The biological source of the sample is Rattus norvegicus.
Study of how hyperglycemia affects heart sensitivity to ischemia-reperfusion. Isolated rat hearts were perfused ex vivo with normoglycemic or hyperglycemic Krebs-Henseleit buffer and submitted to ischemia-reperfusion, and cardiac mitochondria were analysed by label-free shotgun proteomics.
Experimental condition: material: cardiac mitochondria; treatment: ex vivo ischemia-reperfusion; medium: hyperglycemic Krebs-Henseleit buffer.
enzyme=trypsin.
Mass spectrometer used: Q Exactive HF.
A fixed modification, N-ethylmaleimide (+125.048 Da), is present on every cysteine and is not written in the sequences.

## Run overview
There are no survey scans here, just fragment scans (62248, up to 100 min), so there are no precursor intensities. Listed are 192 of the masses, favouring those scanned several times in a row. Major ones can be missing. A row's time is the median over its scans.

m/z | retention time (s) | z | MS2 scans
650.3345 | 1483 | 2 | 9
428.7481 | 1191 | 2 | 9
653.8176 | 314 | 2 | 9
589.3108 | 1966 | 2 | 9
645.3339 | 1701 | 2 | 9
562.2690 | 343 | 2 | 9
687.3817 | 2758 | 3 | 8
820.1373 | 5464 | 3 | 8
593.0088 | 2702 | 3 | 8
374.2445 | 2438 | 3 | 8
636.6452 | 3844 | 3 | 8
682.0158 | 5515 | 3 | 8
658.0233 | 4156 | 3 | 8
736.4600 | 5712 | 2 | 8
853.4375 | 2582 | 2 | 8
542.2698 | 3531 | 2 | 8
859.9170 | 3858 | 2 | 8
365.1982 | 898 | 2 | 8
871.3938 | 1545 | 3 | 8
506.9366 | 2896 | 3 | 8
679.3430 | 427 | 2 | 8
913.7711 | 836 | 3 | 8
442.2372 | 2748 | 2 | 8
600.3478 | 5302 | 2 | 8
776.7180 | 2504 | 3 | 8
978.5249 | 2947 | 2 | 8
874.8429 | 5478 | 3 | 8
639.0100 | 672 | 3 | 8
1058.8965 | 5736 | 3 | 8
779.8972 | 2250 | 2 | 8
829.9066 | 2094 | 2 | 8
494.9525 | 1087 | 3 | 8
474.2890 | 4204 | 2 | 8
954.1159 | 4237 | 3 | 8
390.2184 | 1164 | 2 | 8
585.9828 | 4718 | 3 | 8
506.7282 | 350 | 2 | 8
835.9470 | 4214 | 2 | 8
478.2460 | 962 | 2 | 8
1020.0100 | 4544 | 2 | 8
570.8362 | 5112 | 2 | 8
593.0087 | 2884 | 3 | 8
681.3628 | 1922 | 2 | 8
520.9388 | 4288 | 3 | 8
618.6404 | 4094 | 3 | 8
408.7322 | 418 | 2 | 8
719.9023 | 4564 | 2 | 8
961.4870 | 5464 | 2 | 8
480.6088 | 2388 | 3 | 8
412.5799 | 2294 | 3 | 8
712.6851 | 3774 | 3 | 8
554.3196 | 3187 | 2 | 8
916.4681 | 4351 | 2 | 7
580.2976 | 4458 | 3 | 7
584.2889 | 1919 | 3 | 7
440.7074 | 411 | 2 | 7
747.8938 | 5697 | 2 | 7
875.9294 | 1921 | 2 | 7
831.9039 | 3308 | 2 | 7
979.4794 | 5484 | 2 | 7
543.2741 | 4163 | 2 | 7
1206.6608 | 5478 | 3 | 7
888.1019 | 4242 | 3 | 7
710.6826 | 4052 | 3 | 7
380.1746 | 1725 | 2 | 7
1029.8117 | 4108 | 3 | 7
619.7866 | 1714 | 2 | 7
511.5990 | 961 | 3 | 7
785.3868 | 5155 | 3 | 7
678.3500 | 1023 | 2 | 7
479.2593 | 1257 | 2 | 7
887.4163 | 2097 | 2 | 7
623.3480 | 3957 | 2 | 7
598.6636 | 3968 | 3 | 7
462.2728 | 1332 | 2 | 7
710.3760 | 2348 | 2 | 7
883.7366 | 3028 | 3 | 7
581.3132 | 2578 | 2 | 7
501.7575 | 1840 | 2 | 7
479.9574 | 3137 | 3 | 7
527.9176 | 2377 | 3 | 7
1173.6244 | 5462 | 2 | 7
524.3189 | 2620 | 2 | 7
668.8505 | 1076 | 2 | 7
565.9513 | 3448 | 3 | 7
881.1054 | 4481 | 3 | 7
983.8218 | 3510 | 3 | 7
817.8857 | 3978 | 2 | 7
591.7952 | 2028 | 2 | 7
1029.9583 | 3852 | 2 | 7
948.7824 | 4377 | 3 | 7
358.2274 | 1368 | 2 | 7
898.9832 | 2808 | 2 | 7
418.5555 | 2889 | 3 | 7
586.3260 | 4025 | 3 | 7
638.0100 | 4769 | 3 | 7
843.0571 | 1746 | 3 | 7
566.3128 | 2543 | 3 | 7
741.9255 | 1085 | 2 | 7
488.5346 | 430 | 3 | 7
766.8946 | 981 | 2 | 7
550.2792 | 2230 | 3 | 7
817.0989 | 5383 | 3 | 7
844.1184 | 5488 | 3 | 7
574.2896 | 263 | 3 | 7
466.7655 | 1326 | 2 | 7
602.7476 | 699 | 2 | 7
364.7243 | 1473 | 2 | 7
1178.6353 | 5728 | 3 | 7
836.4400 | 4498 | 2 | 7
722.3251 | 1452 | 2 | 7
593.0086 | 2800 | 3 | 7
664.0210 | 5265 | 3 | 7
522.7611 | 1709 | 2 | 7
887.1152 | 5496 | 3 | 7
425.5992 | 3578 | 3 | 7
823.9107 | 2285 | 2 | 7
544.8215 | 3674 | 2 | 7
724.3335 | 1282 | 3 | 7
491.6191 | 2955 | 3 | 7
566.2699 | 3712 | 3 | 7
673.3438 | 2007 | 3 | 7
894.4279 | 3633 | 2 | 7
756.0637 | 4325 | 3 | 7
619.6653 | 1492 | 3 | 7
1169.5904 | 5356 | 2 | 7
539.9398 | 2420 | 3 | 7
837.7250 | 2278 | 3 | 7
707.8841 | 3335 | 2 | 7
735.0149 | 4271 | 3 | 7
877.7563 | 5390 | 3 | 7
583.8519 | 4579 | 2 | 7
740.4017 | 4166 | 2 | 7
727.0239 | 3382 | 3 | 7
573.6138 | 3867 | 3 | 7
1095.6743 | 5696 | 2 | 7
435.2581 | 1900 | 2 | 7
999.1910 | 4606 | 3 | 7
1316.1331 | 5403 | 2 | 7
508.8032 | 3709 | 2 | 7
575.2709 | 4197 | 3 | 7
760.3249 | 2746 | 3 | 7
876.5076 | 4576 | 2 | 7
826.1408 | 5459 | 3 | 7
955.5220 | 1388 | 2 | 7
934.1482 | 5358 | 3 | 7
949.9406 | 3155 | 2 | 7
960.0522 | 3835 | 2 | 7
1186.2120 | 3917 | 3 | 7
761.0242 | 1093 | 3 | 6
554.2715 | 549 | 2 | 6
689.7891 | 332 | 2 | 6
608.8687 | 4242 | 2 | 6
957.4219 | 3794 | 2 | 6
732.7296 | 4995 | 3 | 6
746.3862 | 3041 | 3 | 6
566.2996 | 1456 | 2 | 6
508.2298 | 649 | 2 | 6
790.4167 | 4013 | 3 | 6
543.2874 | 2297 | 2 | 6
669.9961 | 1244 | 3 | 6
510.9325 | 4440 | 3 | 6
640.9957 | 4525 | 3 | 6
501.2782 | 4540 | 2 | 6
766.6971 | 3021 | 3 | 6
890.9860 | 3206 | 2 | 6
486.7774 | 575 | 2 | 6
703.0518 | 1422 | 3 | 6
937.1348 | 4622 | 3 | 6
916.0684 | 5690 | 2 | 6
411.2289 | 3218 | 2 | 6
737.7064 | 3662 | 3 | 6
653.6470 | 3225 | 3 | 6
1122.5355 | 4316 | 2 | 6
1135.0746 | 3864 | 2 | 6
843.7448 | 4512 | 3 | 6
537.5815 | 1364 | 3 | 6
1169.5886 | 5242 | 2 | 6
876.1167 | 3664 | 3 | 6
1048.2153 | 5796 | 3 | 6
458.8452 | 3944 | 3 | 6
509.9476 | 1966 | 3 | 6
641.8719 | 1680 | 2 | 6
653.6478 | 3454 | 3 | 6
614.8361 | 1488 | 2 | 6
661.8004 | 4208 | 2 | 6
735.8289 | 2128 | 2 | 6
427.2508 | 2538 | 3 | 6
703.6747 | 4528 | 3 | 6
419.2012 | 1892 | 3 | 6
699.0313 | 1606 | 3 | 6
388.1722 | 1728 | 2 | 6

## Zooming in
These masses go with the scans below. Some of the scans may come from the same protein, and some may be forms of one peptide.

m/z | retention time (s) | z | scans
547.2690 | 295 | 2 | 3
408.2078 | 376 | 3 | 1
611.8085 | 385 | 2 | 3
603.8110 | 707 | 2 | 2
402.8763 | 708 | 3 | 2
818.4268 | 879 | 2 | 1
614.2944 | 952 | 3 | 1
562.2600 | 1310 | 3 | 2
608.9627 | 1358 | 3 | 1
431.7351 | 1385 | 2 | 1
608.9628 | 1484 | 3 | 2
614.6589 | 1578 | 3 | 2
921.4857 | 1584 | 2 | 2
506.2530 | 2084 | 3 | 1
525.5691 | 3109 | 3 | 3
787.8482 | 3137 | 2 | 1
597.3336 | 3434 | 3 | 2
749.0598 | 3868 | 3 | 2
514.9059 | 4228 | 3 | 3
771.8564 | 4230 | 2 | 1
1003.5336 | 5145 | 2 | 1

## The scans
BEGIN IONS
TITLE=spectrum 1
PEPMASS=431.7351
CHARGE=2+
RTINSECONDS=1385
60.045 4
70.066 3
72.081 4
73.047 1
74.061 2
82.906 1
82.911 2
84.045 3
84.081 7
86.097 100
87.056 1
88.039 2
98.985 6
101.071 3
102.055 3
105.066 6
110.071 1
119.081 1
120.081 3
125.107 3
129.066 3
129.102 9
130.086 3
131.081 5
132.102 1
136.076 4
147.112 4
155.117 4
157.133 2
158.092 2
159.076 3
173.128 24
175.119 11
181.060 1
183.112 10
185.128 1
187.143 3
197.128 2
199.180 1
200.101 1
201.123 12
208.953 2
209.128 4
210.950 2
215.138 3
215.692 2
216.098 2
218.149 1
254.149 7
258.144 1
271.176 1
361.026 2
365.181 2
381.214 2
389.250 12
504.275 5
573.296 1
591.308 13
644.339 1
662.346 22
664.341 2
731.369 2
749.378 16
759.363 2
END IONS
Match: LSASDTLR
P(correct): 99%
Runners-up: none
From: Alpha-ketoglutarate dehydrogenase subunit 4 (Kgd4, A0A8I6GIV1)
Fragment matches: 60.05 [S immonium] | 74.06 [T immonium] | 86.10 [L/I immonium] | 88.04 [D immonium] | 131.08 [internal-SA-CO] | 158.09 [y_1-NH3] | 159.08 [internal-SA] | 173.13 [a_2] | 175.12 [y_1] | 183.11 [b_2-H2O] | 187.14 [internal-TL-CO] | 197.13 [internal-TL-H2O] | 201.12 [b_2] | 215.14 [internal-TL] | 254.15 [b_3-H2O] | 271.18 [y_2-NH3] | 389.25 [y_3] | 504.28 [y_4] | 573.30 [y_5-H2O] | 591.31 [y_5] | 644.34 [y_6-H2O] | 662.35 [y_6] | 731.37 [y_7-H2O] | 749.38 [y_7]

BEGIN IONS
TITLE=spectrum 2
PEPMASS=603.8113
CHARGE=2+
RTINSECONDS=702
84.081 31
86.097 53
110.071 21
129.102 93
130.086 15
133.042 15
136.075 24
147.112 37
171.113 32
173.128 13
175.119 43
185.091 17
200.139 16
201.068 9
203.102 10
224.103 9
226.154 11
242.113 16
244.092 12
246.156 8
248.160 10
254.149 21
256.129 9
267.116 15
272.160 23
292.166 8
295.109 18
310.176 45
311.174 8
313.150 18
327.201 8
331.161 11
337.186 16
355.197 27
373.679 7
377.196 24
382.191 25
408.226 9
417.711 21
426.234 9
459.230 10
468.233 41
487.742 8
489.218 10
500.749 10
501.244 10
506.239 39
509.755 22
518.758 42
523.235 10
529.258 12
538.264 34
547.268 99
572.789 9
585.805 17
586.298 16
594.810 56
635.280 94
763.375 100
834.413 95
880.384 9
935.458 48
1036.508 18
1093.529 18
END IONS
Match: LGTTAKEEMAR
P(correct): 99%
Runners-up: none
From: Succinate dehydrogenase cytochrome b560 subunit, mitochondrial (Sdhc, F7FI92)
Fragment matches: 84.08 [K-NH3 immonium] | 86.10 [L/I immonium] | 171.11 [b_2] | 175.12 [y_1] | 185.09 [internal-TT-H2O] | 200.14 [internal-AK] | 203.10 [internal-TT] | 246.16 [y_2] | 254.15 [b_3-H2O] | 272.16 [b_3] | 331.16 [internal-GTTA] | 355.20 [b_4-H2O] | 373.68 [y_6-NH3++] | 377.20 [y_3] | 382.19 [y_6++] | 417.71 [y_7++] | 426.23 [b_5-H2O] | 459.23 [y_8-H2O++] | 468.23 [y_8++] | 506.24 [y_4] | 509.76 [y_9-H2O++] | 518.76 [y_9++] | 538.26 [y_10-H2O++] | 547.27 [y_10++] | 594.81 [precursor-H2O++] | 635.28 [y_5] | 763.38 [y_6] | 834.41 [y_7] | 935.46 [y_8] | 1036.51 [y_9] | 1093.53 [y_10]

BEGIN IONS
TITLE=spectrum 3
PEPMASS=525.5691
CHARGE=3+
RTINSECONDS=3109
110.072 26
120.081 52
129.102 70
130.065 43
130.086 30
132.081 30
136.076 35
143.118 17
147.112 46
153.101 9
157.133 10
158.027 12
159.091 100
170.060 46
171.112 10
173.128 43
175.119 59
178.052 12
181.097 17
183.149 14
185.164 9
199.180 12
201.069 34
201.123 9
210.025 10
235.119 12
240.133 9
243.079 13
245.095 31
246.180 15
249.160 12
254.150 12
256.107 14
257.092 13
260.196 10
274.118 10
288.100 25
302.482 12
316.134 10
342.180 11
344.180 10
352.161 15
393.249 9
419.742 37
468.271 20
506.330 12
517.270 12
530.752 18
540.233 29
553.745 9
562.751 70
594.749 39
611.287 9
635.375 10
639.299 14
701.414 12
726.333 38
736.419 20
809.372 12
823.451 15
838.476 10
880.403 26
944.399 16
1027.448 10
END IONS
Match: WSLPM(ox)AM(ox)SVCHR
P(correct): 99%
Runners-up: none
From: Succinate dehydrogenase cytochrome b560 subunit, mitochondrial (Sdhc, F7FI92)
Fragment matches: 110.07 [H immonium] | 159.09 [W immonium] | 175.12 [y_1] | 256.11 [b_2-H2O] | 274.12 [b_2] | 540.23 [y_3] | 562.75 [y_9-CH4SO++] | 594.75 [y_9++] | 639.30 [y_4] | 726.33 [y_5] | 809.37 [y_6-CH4SO] | 880.40 [y_7-CH4SO] | 944.40 [y_7] | 1027.45 [y_8-CH4SO]

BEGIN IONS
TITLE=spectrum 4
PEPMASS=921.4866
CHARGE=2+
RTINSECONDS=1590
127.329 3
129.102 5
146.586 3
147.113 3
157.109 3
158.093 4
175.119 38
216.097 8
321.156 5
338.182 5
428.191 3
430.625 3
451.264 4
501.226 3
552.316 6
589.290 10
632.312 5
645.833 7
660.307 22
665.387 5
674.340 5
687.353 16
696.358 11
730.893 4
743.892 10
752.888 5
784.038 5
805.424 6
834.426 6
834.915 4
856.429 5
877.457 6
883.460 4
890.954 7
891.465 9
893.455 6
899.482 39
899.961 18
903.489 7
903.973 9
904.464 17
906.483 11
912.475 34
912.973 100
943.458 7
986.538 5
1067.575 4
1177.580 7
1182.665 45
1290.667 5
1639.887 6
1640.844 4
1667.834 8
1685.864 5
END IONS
Match: NTSSNRPVSPHLTIYR
P(correct): 99%
Runners-up: none
From: Succinate dehydrogenase cytochrome b560 subunit, mitochondrial (Sdhc, F7FI92)
Fragment matches: 157.11 [y_1-H2O] | 158.09 [y_1-NH3] | 175.12 [y_1] | 216.10 [b_2] | 321.16 [y_2-NH3] | 338.18 [y_2] | 451.26 [y_3] | 552.32 [y_4] | 589.29 [b_11++] | 632.31 [a_6] | 645.83 [b_12++] | 660.31 [b_6] | 665.39 [y_5] | 687.35 [b_13-H2O++] | 696.36 [b_13++] | 743.89 [b_14-H2O++] | 752.89 [b_14++] | 805.42 [y_14-NH3++] | 834.43 [b_15++] | 856.43 [b_8] | 912.48 [precursor-H2O++] | 912.97 [precursor-NH3++] | 943.46 [b_9] | 986.54 [y_8] | 1177.58 [b_11] | 1182.67 [y_10] | 1290.67 [b_12] | 1667.83 [b_15]

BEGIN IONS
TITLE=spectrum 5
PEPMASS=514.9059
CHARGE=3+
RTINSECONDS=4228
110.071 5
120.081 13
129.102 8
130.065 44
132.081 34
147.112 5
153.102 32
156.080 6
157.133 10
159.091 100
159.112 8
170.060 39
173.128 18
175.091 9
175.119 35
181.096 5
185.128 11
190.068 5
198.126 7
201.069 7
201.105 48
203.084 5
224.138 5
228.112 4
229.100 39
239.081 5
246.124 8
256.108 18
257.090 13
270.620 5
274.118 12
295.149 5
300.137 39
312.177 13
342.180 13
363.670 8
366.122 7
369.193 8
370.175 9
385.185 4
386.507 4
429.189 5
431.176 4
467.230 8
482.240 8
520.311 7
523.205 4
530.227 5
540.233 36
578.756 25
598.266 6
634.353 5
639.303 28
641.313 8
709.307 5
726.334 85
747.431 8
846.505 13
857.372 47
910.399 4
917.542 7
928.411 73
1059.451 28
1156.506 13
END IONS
Against scan 3, this peptide measures about 31.99 Da lighter. Shared peaks include scan 3's b_2, y_1, y_3, y_4 and y_5. Shifted by that mass, divided by the ion's charge: scan 3's y_9++ to 578.76.
Match: WSLPMAMSVCHR
P(correct): 99%
Runners-up: none
From: Succinate dehydrogenase cytochrome b560 subunit, mitochondrial (Sdhc, F7FI92)
Fragment matches: 110.07 [H immonium] | 159.09 [W immonium] | 175.09 [internal-MA-CO] | 175.12 [y_1] | 201.11 [internal-PM-CO] | 203.08 [internal-MA] | 229.10 [internal-PM] | 246.12 [a_2] | 256.11 [b_2-H2O] | 270.62 [y_3++] | 274.12 [b_2] | 295.15 [y_2-NH3] | 300.14 [internal-PMA] | 312.18 [y_2] | 363.67 [y_5++] | 366.12 [internal-CH] | 369.19 [b_3-H2O] | 429.19 [y_6++] | 431.18 [internal-PMAM] | 523.21 [y_3-NH3] | 530.23 [y_8++] | 540.23 [y_3] | 578.76 [y_9++] | 639.30 [y_4] | 709.31 [y_5-NH3] | 726.33 [y_5] | 857.37 [y_6] | 910.40 [y_7-H2O] | 928.41 [y_7] | 1059.45 [y_8] | 1156.51 [y_9]

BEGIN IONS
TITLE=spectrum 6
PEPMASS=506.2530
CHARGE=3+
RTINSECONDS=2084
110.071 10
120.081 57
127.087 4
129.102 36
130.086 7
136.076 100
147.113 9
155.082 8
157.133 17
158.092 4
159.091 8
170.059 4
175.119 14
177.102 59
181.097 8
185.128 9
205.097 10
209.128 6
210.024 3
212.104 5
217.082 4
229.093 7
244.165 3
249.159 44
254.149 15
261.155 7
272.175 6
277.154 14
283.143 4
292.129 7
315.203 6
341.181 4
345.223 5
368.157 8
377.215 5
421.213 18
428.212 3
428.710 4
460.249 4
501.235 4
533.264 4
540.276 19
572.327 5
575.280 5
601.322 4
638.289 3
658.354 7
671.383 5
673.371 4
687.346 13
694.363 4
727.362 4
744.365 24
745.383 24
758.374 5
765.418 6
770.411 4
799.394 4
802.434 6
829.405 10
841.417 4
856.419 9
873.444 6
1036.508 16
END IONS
Match: no peptide assigned
A peptide near this m/z would explain some peaks: DGPGFYTTR, charge 2, m/z 507.24; its peaks: 175.12 [y_1] | 377.22 [y_3] | 540.28 [y_4] | 687.35 [y_5] | 744.37 [y_6] | 841.42 [y_7]

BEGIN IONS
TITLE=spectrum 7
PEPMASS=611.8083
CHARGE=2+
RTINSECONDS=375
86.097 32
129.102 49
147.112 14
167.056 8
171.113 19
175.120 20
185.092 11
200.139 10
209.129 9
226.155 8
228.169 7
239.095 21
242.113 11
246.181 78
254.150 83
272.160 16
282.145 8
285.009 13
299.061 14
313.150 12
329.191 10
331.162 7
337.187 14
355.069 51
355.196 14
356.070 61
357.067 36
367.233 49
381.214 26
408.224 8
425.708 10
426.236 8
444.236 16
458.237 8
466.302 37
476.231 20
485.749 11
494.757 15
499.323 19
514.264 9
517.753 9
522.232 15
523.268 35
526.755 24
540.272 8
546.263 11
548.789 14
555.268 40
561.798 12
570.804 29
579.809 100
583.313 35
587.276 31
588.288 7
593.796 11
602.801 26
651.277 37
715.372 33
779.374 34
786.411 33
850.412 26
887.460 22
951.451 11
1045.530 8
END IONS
Against scan 2, this peptide measures about 15.99 Da heavier. Shared peaks include scan 2's b_2, b_3 and y_1. Moved by the same mass, divided by the ion's charge: that scan's y_4 to 522.23, y_5 to 651.28, y_6 to 779.37, y_7 to 850.41, y_7++ to 425.71.
Match: LGTTAKEEM(ox)AR
P(correct): 99%
Runners-up: none
From: Succinate dehydrogenase cytochrome b560 subunit, mitochondrial (Sdhc, F7FI92)
Fragment matches: 86.10 [L/I immonium] | 171.11 [b_2] | 175.12 [y_1] | 254.15 [b_3-H2O] | 272.16 [b_3] | 329.19 [y_3-CH4SO] | 331.16 [internal-GTTA] | 355.20 [b_4-H2O] | 425.71 [y_7++] | 426.24 [b_5-H2O] | 444.24 [y_8-CH4SO++] | 458.24 [y_4-CH4SO] | 476.23 [y_8++] | 494.76 [y_9-CH4SO++] | 517.75 [y_9-H2O++] | 522.23 [y_4] | 523.27 [y_10-CH4SO++] | 526.76 [y_9++] | 546.26 [y_10-H2O++] | 555.27 [y_10++] | 579.81 [precursor-CH4SO++] | 587.28 [y_5-CH4SO] | 602.80 [precursor-H2O++] | 651.28 [y_5] | 715.37 [y_6-CH4SO] | 779.37 [y_6] | 786.41 [y_7-CH4SO] | 850.41 [y_7] | 887.46 [y_8-CH4SO] | 951.45 [y_8] | 1045.53 [y_10-CH4SO]

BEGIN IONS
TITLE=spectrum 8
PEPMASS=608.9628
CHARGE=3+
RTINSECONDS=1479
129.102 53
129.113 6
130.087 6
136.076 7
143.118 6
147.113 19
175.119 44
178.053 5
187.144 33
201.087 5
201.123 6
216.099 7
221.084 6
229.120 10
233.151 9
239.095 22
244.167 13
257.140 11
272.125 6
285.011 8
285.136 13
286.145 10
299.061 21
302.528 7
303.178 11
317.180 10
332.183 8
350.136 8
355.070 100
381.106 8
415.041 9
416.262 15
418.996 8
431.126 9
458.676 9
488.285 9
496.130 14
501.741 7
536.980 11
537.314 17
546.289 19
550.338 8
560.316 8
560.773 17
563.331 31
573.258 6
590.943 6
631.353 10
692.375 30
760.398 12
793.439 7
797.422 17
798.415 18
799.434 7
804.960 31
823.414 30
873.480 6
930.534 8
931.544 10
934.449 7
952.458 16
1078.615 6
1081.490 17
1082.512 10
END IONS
Match: RKPM(ox)SQEEMEFIQR
P(correct): 99%
Runners-up: none
From: Alpha-ketoglutarate dehydrogenase subunit 4 (Kgd4, A0A8I6GIV1)
Fragment matches: 129.11 [a_1] | 175.12 [y_1] | 303.18 [y_2] | 416.26 [y_3] | 501.74 [b_8++] | 563.33 [y_4] | 692.38 [y_5] | 823.41 [y_6] | 934.45 [y_7-H2O] | 952.46 [y_7]

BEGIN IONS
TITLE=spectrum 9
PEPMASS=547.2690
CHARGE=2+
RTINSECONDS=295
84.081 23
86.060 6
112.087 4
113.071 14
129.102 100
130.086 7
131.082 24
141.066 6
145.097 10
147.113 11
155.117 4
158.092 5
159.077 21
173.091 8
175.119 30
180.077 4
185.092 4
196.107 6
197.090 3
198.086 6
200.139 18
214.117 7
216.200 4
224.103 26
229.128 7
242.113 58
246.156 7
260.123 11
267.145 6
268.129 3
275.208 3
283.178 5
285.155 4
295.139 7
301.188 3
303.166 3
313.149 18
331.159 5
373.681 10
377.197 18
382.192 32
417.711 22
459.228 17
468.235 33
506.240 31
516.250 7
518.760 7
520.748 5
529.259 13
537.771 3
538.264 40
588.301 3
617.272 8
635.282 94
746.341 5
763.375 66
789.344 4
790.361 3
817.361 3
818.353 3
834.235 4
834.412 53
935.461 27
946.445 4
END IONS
Against scan 2, this peptide measures about 113.08 Da lighter. Recurring here: scan 2's y_5, y_6, y_6++, y_7, y_7++, y_8, y_8++ and y_9++. Moved by the same mass: that scan's b_3 to 159.08 (b_2 here).
Match: GTTAKEEMAR
P(correct): 99%
Runners-up: none
From: Succinate dehydrogenase cytochrome b560 subunit, mitochondrial (Sdhc, F7FI92)
Fragment matches: 84.08 [K-NH3 immonium] | 112.09 [R-NH3 immonium] | 131.08 [a_2] | 141.07 [b_2-H2O] | 145.10 [internal-TA-CO] | 158.09 [y_1-NH3] | 159.08 [b_2] | 173.09 [internal-TA] | 175.12 [y_1] | 200.14 [internal-AK] | 229.13 [y_2-NH3] | 242.11 [b_3-H2O] | 246.16 [y_2] | 260.12 [b_3] | 283.18 [internal-TAK-H2O] | 301.19 [internal-TAK] | 303.17 [a_4] | 313.15 [b_4-H2O] | 331.16 [b_4] | 373.68 [y_6-NH3++] | 377.20 [y_3] | 382.19 [y_6++] | 417.71 [y_7++] | 459.23 [y_8-H2O++] | 468.24 [y_8++] | 506.24 [y_4] | 518.76 [y_9++] | 538.26 [precursor-H2O++] | 588.30 [b_6] | 617.27 [y_5-H2O] | 635.28 [y_5] | 763.38 [y_6] | 834.41 [y_7] | 935.46 [y_8]

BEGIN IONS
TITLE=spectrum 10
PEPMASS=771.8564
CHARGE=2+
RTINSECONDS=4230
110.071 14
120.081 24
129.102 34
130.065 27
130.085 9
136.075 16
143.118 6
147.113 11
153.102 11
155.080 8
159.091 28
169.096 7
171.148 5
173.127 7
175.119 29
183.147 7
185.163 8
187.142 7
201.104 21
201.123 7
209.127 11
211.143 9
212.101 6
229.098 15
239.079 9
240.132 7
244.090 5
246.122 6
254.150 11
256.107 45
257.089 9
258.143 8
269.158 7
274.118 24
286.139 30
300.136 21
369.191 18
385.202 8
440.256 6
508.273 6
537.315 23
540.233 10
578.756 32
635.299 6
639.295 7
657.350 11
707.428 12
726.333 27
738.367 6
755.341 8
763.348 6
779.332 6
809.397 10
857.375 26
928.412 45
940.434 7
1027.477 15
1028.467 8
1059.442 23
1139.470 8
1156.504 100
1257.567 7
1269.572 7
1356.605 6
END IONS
The same neutral mass as scan 5, at another charge and at about the same time. The peaks in common include that scan's y_3, y_4, y_5, y_6, y_7, y_8, y_9 and y_9++.
Match: WSLPMAMSVCHR
P(correct): 99%
Runners-up: none
From: Succinate dehydrogenase cytochrome b560 subunit, mitochondrial (Sdhc, F7FI92)
Fragment matches: 110.07 [H immonium] | 159.09 [W immonium] | 173.13 [internal-SL-CO] | 175.12 [y_1] | 183.15 [internal-LP-CO] | 201.10 [internal-PM-CO] | 201.12 [internal-SL] | 211.14 [internal-LP] | 229.10 [internal-PM] | 246.12 [a_2] | 256.11 [b_2-H2O] | 274.12 [b_2] | 300.14 [internal-PMA] | 369.19 [b_3-H2O] | 540.23 [y_3] | 578.76 [y_9++] | 635.30 [y_10++] | 639.30 [y_4] | 726.33 [y_5] | 763.35 [precursor-NH3++] | 857.38 [y_6] | 928.41 [y_7] | 1059.44 [y_8] | 1139.47 [y_9-NH3] | 1156.50 [y_9] | 1269.57 [y_10] | 1356.61 [y_11]

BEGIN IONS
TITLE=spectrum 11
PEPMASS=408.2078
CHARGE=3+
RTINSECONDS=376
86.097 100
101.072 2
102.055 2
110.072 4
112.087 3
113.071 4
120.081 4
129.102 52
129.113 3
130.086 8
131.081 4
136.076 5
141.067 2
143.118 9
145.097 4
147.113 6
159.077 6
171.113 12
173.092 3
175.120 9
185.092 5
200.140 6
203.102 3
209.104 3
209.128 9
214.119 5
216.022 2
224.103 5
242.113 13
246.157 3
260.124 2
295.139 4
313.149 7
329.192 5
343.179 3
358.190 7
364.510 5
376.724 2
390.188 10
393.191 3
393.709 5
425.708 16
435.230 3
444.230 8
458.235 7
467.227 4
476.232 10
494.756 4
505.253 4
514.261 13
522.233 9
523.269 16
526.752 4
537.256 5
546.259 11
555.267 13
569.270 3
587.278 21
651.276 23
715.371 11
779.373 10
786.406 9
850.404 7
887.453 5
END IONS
Same neutral mass as scan 7, in a different charge state and at about the same time. Shared peaks include scan 7's y_4, y_5, y_6, y_7, y_7++, y_8++, y_9++ and y_10++.
Match: LGTTAKEEM(ox)AR
P(correct): 99%
Runners-up: none
From: Succinate dehydrogenase cytochrome b560 subunit, mitochondrial (Sdhc, F7FI92)
Fragment matches: 86.10 [L/I immonium] | 102.06 [E immonium] | 112.09 [R-NH3 immonium] | 129.11 [R immonium] | 131.08 [internal-GT-CO] | 141.07 [internal-GT-H2O] | 143.12 [a_2] | 145.10 [internal-TA-CO] | 159.08 [internal-GT] | 171.11 [b_2] | 173.09 [internal-TA] | 175.12 [y_1] | 185.09 [internal-TT-H2O] | 200.14 [internal-AK] | 203.10 [internal-TT] | 242.11 [internal-GTT-H2O] | 246.16 [y_2] | 260.12 [internal-GTT] | 329.19 [y_3-CH4SO] | 358.19 [y_6-CH4SO++] | 390.19 [y_6++] | 393.19 [y_3] | 393.71 [y_7-CH4SO++] | 425.71 [y_7++] | 444.23 [y_8-CH4SO++] | 458.24 [y_4-CH4SO] | 467.23 [y_8-H2O++] | 476.23 [y_8++] | 494.76 [y_9-CH4SO++] | 522.23 [y_4] | 523.27 [y_10-CH4SO++] | 526.75 [y_9++] | 546.26 [y_10-H2O++] | 555.27 [y_10++] | 587.28 [y_5-CH4SO] | 651.28 [y_5] | 715.37 [y_6-CH4SO] | 779.37 [y_6] | 786.41 [y_7-CH4SO] | 850.40 [y_7] | 887.45 [y_8-CH4SO]

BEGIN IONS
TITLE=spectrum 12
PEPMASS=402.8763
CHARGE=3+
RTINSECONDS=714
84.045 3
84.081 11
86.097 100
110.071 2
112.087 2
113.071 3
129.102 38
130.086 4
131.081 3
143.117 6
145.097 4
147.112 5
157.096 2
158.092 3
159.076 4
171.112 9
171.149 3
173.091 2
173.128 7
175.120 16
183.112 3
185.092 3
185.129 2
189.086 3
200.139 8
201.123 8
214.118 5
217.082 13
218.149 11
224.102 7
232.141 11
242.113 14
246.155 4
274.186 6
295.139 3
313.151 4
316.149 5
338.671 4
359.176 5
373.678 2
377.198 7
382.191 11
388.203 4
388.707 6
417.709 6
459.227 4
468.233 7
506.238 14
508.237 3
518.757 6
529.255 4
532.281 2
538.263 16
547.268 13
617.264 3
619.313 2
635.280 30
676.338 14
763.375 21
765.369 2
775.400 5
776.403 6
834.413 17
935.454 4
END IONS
The same neutral mass as scan 2, at another charge and at about the same time. The peaks in common include that scan's y_6, y_6++, y_7, y_7++, y_8, y_8++, y_9++ and y_10++.
Match: LGTTAKEEMAR
P(correct): 99%
Runners-up: none
From: Succinate dehydrogenase cytochrome b560 subunit, mitochondrial (Sdhc, F7FI92)
Fragment matches: 84.05 [E-H2O immonium] | 84.08 [K-NH3 immonium] | 86.10 [L/I immonium] | 112.09 [R-NH3 immonium] | 131.08 [internal-GT-CO] | 143.12 [a_2] | 145.10 [internal-TA-CO] | 158.09 [y_1-NH3] | 159.08 [internal-GT] | 171.11 [b_2] | 173.09 [internal-TA] | 175.12 [y_1] | 200.14 [internal-AK] | 246.16 [y_2] | 373.68 [y_6-NH3++] | 377.20 [y_3] | 382.19 [y_6++] | 417.71 [y_7++] | 459.23 [y_8-H2O++] | 468.23 [y_8++] | 506.24 [y_4] | 508.24 [b_10-NH3++] | 518.76 [y_9++] | 538.26 [y_10-H2O++] | 547.27 [y_10++] | 617.26 [y_5-H2O] | 635.28 [y_5] | 763.38 [y_6] | 834.41 [y_7] | 935.45 [y_8]

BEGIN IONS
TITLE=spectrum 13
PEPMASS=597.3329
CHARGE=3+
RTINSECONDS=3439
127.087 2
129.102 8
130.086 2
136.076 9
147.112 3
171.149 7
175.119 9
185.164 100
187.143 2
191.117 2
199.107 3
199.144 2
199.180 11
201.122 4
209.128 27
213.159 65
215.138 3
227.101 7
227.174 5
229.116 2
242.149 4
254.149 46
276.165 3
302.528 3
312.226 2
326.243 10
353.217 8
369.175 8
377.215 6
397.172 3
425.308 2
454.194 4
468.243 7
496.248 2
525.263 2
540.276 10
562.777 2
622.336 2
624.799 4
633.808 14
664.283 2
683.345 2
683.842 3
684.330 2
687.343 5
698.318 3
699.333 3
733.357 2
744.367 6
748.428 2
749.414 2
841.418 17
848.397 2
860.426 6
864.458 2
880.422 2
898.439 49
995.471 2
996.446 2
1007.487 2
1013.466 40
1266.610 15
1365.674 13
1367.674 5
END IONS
Match: not identified

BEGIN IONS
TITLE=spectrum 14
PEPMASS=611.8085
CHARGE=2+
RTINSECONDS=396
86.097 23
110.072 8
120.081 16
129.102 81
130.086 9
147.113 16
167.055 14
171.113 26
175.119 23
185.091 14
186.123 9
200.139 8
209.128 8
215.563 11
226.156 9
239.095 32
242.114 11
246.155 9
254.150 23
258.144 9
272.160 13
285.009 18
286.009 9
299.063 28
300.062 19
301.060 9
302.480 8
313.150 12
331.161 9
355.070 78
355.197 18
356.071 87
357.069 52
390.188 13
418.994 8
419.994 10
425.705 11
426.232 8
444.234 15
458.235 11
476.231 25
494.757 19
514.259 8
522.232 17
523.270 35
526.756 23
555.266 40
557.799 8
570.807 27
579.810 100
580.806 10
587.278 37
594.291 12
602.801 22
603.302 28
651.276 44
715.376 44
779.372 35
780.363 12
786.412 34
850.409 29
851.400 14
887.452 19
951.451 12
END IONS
The same precursor as scan 7 and at about the same time. The peaks in common include scan 7's y_5, y_6, y_7, y_7++, y_8, y_8++, y_9++ and y_10++.
Match: LGTTAKEEM(ox)AR
P(correct): 99%
Runners-up: none
From: Succinate dehydrogenase cytochrome b560 subunit, mitochondrial (Sdhc, F7FI92)
Fragment matches: 86.10 [L/I immonium] | 171.11 [b_2] | 175.12 [y_1] | 246.16 [y_2] | 254.15 [b_3-H2O] | 272.16 [b_3] | 331.16 [internal-GTTA] | 355.20 [b_4-H2O] | 390.19 [y_6++] | 425.71 [y_7++] | 426.23 [b_5-H2O] | 444.23 [y_8-CH4SO++] | 458.24 [y_4-CH4SO] | 476.23 [y_8++] | 494.76 [y_9-CH4SO++] | 522.23 [y_4] | 523.27 [y_10-CH4SO++] | 526.76 [y_9++] | 555.27 [y_10++] | 579.81 [precursor-CH4SO++] | 587.28 [y_5-CH4SO] | 602.80 [precursor-H2O++] | 603.30 [precursor-H2O++ iso1] | 651.28 [y_5] | 715.38 [y_6-CH4SO] | 779.37 [y_6] | 786.41 [y_7-CH4SO] | 850.41 [y_7] | 887.45 [y_8-CH4SO] | 951.45 [y_8]

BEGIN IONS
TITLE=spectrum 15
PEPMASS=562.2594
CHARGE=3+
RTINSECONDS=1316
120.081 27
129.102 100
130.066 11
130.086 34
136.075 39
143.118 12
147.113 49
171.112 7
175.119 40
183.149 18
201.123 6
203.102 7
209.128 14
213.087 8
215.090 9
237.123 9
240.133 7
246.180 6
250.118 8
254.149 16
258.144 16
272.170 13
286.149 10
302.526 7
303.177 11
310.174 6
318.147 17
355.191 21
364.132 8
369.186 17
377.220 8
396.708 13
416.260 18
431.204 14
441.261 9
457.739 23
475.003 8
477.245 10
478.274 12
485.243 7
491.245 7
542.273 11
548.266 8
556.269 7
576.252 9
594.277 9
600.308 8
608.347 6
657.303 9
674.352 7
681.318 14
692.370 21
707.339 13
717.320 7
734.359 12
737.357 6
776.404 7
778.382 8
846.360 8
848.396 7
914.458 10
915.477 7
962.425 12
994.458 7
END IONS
Against scan 8, this peptide measures about 140.11 Da lighter. Shared peaks include that scan's y_1, y_2, y_3 and y_5.
Match: KPM(ox)SQEEM(ox)EFIQR
P(correct): 99%
Runners-up: none
From: Alpha-ketoglutarate dehydrogenase subunit 4 (Kgd4, A0A8I6GIV1)
Fragment matches: 120.08 [F immonium] | 175.12 [y_1] | 209.13 [b_2-NH3] | 286.15 [y_2-NH3] | 303.18 [y_2] | 416.26 [y_3] | 692.37 [y_5] | 717.32 [b_6] | 846.36 [b_7]

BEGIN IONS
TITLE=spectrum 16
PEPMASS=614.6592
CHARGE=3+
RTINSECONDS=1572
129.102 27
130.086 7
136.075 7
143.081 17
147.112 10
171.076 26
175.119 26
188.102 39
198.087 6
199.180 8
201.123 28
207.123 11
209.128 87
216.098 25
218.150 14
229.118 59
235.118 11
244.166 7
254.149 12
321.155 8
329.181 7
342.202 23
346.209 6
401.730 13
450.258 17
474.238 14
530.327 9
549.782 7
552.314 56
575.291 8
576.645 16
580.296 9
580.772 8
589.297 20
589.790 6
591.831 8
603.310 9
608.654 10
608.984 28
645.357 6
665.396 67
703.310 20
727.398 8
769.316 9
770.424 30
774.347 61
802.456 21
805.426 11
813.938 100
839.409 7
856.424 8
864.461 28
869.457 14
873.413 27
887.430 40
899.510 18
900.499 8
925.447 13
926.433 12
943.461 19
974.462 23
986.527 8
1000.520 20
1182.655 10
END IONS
The same neutral mass as scan 4, in a different charge state and at about the same time. The peaks in common include scan 4's b_2, b_8, b_9, y_1, y_4, y_5 and y_10.
Match: NTSSNRPVSPHLTIYR
P(correct): 99%
Runners-up: none
From: Succinate dehydrogenase cytochrome b560 subunit, mitochondrial (Sdhc, F7FI92)
Fragment matches: 136.08 [Y immonium] | 175.12 [y_1] | 188.10 [a_2] | 198.09 [b_2-H2O] | 207.12 [internal-PH-CO] | 216.10 [b_2] | 235.12 [internal-PH] | 321.16 [y_2-NH3] | 401.73 [y_6++] | 450.26 [y_7++] | 552.31 [y_4] | 576.65 [y_15+++] | 580.77 [b_11-NH3++] | 591.83 [y_10++] | 608.65 [precursor-H2O+++] | 608.98 [precursor-NH3+++] | 665.40 [y_5] | 770.42 [y_13++] | 802.46 [y_6] | 805.43 [y_14-NH3++] | 813.94 [y_14++] | 839.41 [b_8-NH3] | 856.42 [b_8] | 864.46 [y_15++] | 899.51 [y_7] | 925.45 [b_9-H2O] | 926.43 [b_9-NH3] | 943.46 [b_9] | 1182.66 [y_10]
Probably co-isolated: VEIIANDQGNR, charge 2, m/z 614.82; its peaks: 229.12 [b_2] | 342.20 [b_3] | 474.24 [y_4] | 703.31 [y_6] | 774.35 [y_7] | 887.43 [y_8] | 1000.52 [y_9]

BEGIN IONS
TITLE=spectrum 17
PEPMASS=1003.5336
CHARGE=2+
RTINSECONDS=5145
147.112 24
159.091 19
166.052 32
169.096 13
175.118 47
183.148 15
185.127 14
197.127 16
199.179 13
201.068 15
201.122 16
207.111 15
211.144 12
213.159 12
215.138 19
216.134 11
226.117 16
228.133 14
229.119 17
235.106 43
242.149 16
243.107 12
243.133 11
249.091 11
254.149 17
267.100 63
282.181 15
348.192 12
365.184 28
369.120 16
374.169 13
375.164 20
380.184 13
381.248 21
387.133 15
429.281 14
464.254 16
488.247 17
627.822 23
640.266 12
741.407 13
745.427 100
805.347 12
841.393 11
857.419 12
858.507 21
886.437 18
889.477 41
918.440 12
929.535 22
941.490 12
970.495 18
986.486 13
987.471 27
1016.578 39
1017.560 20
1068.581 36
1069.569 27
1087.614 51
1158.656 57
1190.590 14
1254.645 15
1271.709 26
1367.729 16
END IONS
Match: YAICSALAASALPALVMSK as its M+1 isotope
P(correct): 99%
Runners-up: none
From: Large ribosomal subunit protein uL4 (Rpl4, P50878)
Fragment matches: 147.11 [y_1] | 207.11 [a_2] | 216.13 [y_2-H2O] | 235.11 [b_2] | 282.18 [internal-ALP] | 348.19 [b_3] | 365.18 [y_3] | 369.12 [internal-CSA-H2O] | 381.25 [internal-PALV] | 387.13 [internal-CSA] | 464.25 [y_4] | 745.43 [y_7] | 858.51 [y_8] | 918.44 [b_8] | 929.54 [y_9] | 1016.58 [y_10] | 1087.61 [y_11] | 1158.66 [y_12]

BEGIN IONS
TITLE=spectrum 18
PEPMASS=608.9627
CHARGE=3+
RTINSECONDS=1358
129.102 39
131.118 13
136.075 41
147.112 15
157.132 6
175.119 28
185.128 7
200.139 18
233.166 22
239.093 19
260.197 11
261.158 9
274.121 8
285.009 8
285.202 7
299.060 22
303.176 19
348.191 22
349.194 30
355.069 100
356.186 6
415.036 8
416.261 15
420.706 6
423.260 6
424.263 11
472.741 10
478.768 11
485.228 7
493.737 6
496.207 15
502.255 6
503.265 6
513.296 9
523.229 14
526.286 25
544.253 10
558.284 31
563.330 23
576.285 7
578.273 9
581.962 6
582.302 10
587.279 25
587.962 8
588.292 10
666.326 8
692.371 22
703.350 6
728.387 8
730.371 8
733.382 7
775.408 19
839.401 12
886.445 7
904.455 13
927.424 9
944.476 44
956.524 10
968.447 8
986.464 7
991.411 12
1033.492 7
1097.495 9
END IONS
The same precursor as scan 8, but 2 min earlier. A modification may sit on another residue here, which would move the fragments between the two sites. Shared peaks include scan 8's y_1, y_2, y_3, y_4 and y_5.
Match: RKPMSQEEM(ox)EFIQR
P(correct): 99%
Runners-up: none
From: Alpha-ketoglutarate dehydrogenase subunit 4 (Kgd4, A0A8I6GIV1)
Fragment matches: 175.12 [y_1] | 285.20 [b_2] | 303.18 [y_2] | 356.19 [b_6-NH3++] | 416.26 [y_3] | 420.71 [b_7-NH3++] | 485.23 [b_8-NH3++] | 493.74 [b_8++] | 513.30 [b_4] | 563.33 [y_4] | 692.37 [y_5] | 728.39 [b_6] | 775.41 [y_6-CH4SO] | 839.40 [y_6] | 904.46 [y_7-CH4SO] | 968.45 [y_7] | 986.46 [b_8] | 1033.49 [y_8-CH4SO] | 1097.50 [y_8]

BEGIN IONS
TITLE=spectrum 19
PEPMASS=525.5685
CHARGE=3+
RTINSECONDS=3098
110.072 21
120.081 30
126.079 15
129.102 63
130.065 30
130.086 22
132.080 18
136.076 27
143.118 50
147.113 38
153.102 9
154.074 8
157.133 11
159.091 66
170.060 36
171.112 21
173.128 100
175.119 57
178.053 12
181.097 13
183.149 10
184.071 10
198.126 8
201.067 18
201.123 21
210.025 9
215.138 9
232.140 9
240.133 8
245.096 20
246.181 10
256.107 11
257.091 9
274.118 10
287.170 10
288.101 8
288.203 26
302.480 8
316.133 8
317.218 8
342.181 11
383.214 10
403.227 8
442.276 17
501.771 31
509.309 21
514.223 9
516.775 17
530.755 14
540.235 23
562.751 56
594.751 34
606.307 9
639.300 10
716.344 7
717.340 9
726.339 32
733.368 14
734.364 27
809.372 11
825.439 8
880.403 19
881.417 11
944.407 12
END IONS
The same precursor as scan 3 and at about the same time. Shared peaks include that scan's b_2, y_1, y_3, y_4, y_5, y_7 and y_9++.
Match: WSLPM(ox)AM(ox)SVCHR
P(correct): 99%
Runners-up: none
From: Succinate dehydrogenase cytochrome b560 subunit, mitochondrial (Sdhc, F7FI92)
Fragment matches: 110.07 [H immonium] | 159.09 [W immonium] | 175.12 [y_1] | 256.11 [b_2-H2O] | 274.12 [b_2] | 316.13 [internal-PM(ox)A] | 540.24 [y_3] | 562.75 [y_9-CH4SO++] | 594.75 [y_9++] | 639.30 [y_4] | 726.34 [y_5] | 809.37 [y_6-CH4SO] | 880.40 [y_7-CH4SO] | 944.41 [y_7]

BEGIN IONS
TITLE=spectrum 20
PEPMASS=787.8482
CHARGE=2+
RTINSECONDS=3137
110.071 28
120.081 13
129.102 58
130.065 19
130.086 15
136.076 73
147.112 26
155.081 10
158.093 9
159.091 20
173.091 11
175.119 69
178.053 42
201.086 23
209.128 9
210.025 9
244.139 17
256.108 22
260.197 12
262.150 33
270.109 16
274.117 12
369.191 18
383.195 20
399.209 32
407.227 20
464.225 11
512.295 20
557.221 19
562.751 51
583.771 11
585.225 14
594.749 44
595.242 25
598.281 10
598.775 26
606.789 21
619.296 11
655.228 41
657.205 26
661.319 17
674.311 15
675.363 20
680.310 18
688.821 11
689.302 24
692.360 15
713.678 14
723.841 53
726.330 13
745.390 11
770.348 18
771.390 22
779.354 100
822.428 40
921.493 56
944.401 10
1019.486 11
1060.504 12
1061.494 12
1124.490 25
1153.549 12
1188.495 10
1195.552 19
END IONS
The same neutral mass as scan 19, at another charge. Shared peaks include scan 19's b_2, y_1, y_5, y_7 and y_9++.
Match: WSLPM(ox)AM(ox)SVCHR
P(correct): 90%
Runners-up: none
From: Succinate dehydrogenase cytochrome b560 subunit, mitochondrial (Sdhc, F7FI92)
Fragment matches: 110.07 [H immonium] | 158.09 [y_1-NH3] | 159.09 [W immonium] | 175.12 [y_1] | 256.11 [b_2-H2O] | 274.12 [b_2] | 369.19 [b_3-H2O] | 562.75 [y_9-CH4SO++] | 594.75 [y_9++] | 726.33 [y_5] | 944.40 [y_7] | 1124.49 [y_9-CH4SO] | 1188.50 [y_9]

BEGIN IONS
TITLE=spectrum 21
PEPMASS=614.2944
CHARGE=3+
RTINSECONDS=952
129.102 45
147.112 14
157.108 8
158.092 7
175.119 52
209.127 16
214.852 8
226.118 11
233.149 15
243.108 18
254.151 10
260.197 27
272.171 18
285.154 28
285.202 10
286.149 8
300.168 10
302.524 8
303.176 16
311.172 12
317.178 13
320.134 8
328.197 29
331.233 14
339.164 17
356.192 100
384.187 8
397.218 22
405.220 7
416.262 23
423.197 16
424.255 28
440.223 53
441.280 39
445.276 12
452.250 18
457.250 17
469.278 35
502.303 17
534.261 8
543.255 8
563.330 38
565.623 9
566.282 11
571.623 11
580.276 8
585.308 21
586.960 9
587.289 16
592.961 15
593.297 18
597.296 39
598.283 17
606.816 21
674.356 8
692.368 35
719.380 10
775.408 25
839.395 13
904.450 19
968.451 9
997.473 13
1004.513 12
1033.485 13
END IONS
Compared with scan 8, the neutral mass is about 15.99 Da heavier. Shared peaks include scan 8's y_1, y_2, y_3, y_4 and y_5. Moved by the same mass: scan 8's y_6 to 839.40, y_7 to 968.45.
Match: RKPM(ox)SQEEM(ox)EFIQR
P(correct): 99%
Runners-up: none
From: Alpha-ketoglutarate dehydrogenase subunit 4 (Kgd4, A0A8I6GIV1)
Fragment matches: 157.11 [y_1-H2O] | 158.09 [y_1-NH3] | 175.12 [y_1] | 285.20 [b_2] | 286.15 [y_2-NH3] | 303.18 [y_2] | 416.26 [y_3] | 563.33 [y_4] | 592.96 [precursor-CH4SO+++] | 593.30 [precursor-CH4SO+++ iso1] | 674.36 [y_5-H2O] | 692.37 [y_5] | 775.41 [y_6-CH4SO] | 839.40 [y_6] | 904.45 [y_7-CH4SO] | 968.45 [y_7] | 1033.49 [y_8-CH4SO]

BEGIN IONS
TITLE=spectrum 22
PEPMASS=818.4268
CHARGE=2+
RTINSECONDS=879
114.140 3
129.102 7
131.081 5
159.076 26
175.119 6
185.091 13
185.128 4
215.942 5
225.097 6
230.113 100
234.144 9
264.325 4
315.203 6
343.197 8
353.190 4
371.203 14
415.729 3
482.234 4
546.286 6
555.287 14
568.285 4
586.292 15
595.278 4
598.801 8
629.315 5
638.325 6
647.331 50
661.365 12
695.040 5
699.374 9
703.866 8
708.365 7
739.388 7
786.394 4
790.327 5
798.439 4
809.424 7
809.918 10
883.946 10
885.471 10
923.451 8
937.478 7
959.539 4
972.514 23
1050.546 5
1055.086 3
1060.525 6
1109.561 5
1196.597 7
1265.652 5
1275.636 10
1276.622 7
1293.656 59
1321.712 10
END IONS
Match: SAALPSHSSVISQHSK
P(correct): 99%
Runners-up: none
From: Alpha-ketoglutarate dehydrogenase subunit 4 (Kgd4, A0A8I6GIV1)
Fragment matches: 129.10 [y_1-H2O] | 131.08 [a_2] | 159.08 [b_2] | 185.09 [internal-PS] | 185.13 [internal-AL] | 225.10 [internal-SH] | 230.11 [b_3] | 234.14 [y_2] | 315.20 [a_4] | 343.20 [b_4] | 353.19 [y_3-H2O] | 371.20 [y_3] | 482.23 [y_4-NH3] | 546.29 [y_10-H2O++] | 555.29 [y_10++] | 568.29 [y_5-H2O] | 586.29 [y_5] | 595.28 [internal-PSHSSV] | 598.80 [y_11++] | 638.33 [y_12-H2O++] | 647.33 [y_12++] | 699.37 [y_6] | 703.87 [y_13++] | 739.39 [y_14++] | 798.44 [y_7] | 809.42 [precursor-H2O++] | 809.92 [precursor-NH3++] | 885.47 [y_8] | 937.48 [b_10] | 972.51 [y_9] | 1050.55 [b_11] | 1109.56 [y_10] | 1196.60 [y_11] | 1265.65 [b_13] | 1275.64 [y_12-H2O] | 1276.62 [y_12-NH3] | 1293.66 [y_12]

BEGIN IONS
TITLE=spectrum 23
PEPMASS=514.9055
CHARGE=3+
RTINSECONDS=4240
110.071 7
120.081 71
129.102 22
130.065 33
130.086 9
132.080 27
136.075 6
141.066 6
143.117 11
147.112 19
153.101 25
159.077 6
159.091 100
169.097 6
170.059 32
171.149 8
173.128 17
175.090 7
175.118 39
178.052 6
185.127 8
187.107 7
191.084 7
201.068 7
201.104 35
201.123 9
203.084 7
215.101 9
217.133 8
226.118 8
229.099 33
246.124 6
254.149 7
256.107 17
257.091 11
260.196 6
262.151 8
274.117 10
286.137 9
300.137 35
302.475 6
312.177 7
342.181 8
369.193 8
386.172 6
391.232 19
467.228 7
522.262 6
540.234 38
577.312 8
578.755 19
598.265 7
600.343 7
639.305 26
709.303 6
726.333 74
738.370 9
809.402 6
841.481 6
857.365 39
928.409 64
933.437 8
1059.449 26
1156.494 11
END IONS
Same precursor as scan 5 and at about the same time. The peaks in common include that scan's y_3, y_4, y_5, y_6, y_7, y_8, y_9 and y_9++.
Match: WSLPMAMSVCHR
P(correct): 99%
Runners-up: none
From: Succinate dehydrogenase cytochrome b560 subunit, mitochondrial (Sdhc, F7FI92)
Fragment matches: 110.07 [H immonium] | 159.09 [W immonium] | 169.10 [internal-SV-H2O] | 173.13 [internal-SL-CO] | 175.09 [internal-MA-CO] | 175.12 [y_1] | 187.11 [internal-SV] | 201.10 [internal-PM-CO] | 201.12 [internal-SL] | 203.08 [internal-MA] | 229.10 [internal-PM] | 246.12 [a_2] | 256.11 [b_2-H2O] | 274.12 [b_2] | 300.14 [internal-PMA] | 312.18 [y_2] | 342.18 [internal-LPM] | 369.19 [b_3-H2O] | 386.17 [y_9+++] | 540.23 [y_3] | 578.76 [y_9++] | 639.31 [y_4] | 709.30 [y_5-NH3] | 726.33 [y_5] | 857.37 [y_6] | 928.41 [y_7] | 1059.45 [y_8] | 1156.49 [y_9]

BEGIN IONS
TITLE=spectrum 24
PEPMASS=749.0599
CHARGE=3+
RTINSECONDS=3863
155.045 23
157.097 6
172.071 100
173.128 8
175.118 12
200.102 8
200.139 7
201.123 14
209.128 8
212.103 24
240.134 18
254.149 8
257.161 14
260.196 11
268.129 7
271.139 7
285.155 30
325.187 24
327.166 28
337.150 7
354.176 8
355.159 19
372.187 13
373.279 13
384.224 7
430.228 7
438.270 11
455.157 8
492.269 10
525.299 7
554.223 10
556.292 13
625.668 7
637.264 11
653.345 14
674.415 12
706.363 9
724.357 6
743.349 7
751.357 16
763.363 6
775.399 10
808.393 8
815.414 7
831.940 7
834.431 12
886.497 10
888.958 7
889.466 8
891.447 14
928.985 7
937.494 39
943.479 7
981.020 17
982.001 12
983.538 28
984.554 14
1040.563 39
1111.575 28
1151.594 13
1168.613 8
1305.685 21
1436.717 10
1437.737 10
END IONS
Match: GNLSPNLLMHQGPPDTAELIK
P(correct): 99%
Runners-up: none
From: Alpha-ketoglutarate dehydrogenase subunit 4 (Kgd4, A0A8I6GIV1)
Fragment matches: 155.05 [b_2-NH3] | 172.07 [b_2] | 173.13 [internal-LS-CO] | 201.12 [internal-LS] | 212.10 [internal-PN] | 257.16 [a_3] | 260.20 [y_2] | 268.13 [b_3-NH3] | 285.16 [b_3] | 325.19 [internal-PNL] | 354.18 [b_4-H2O] | 355.16 [b_4-NH3] | 372.19 [b_4] | 373.28 [y_3] | 438.27 [internal-PNLL] | 492.27 [y_9++] | 653.35 [y_12++] | 674.42 [y_6] | 775.40 [y_14++] | 831.94 [y_15++] | 886.50 [y_8] | 888.96 [y_16++] | 889.47 [y_16++ iso1] | 928.99 [y_17-NH3++] | 937.49 [y_17++] | 981.02 [y_18++] | 983.54 [y_9] | 1040.56 [y_10] | 1151.59 [y_11-NH3] | 1168.61 [y_11] | 1305.69 [y_12] | 1436.72 [y_13]

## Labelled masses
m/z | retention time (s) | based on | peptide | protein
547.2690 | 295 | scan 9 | GTTAKEEMAR | Sdhc
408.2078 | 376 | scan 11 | LGTTAKEEM(ox)AR | Sdhc
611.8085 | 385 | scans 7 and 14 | LGTTAKEEM(ox)AR | Sdhc
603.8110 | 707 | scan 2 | LGTTAKEEMAR | Sdhc
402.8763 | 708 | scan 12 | LGTTAKEEMAR | Sdhc
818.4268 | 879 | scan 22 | SAALPSHSSVISQHSK | Kgd4
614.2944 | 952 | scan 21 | RKPM(ox)SQEEM(ox)EFIQR | Kgd4
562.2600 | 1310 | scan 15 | KPM(ox)SQEEM(ox)EFIQR | Kgd4
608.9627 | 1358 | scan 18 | RKPMSQEEM(ox)EFIQR | Kgd4
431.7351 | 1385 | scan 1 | LSASDTLR | Kgd4
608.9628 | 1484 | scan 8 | RKPM(ox)SQEEMEFIQR | Kgd4
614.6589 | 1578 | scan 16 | NTSSNRPVSPHLTIYR | Sdhc
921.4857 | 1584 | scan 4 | NTSSNRPVSPHLTIYR | Sdhc
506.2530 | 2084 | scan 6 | unknown | -
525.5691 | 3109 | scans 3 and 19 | WSLPM(ox)AM(ox)SVCHR | Sdhc
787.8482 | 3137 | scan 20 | WSLPM(ox)AM(ox)SVCHR | Sdhc
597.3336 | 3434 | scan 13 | unknown | -
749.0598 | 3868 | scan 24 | GNLSPNLLMHQGPPDTAELIK | Kgd4
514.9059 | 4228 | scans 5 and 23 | WSLPMAMSVCHR | Sdhc
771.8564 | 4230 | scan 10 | WSLPMAMSVCHR | Sdhc
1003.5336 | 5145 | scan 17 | YAICSALAASALPALVMSK as its M+1 isotope | Rpl4

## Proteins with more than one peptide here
- Scans 1, 8, 15, 18, 21, 22 and 24: 5 peptides of Alpha-ketoglutarate dehydrogenase subunit 4 (Kgd4, A0A8I6GIV1). These scans cover residues 101-145 and 153-166 of its 170 residues.
- Scans 2, 3, 4, 5, 7, 9, 10, 11, 12, 14, 16, 19, 20 and 23: 4 peptides of Succinate dehydrogenase cytochrome b560 subunit, mitochondrial (Sdhc, F7FI92). These scans cover residues 30-40 and 45-72 of its 169 residues.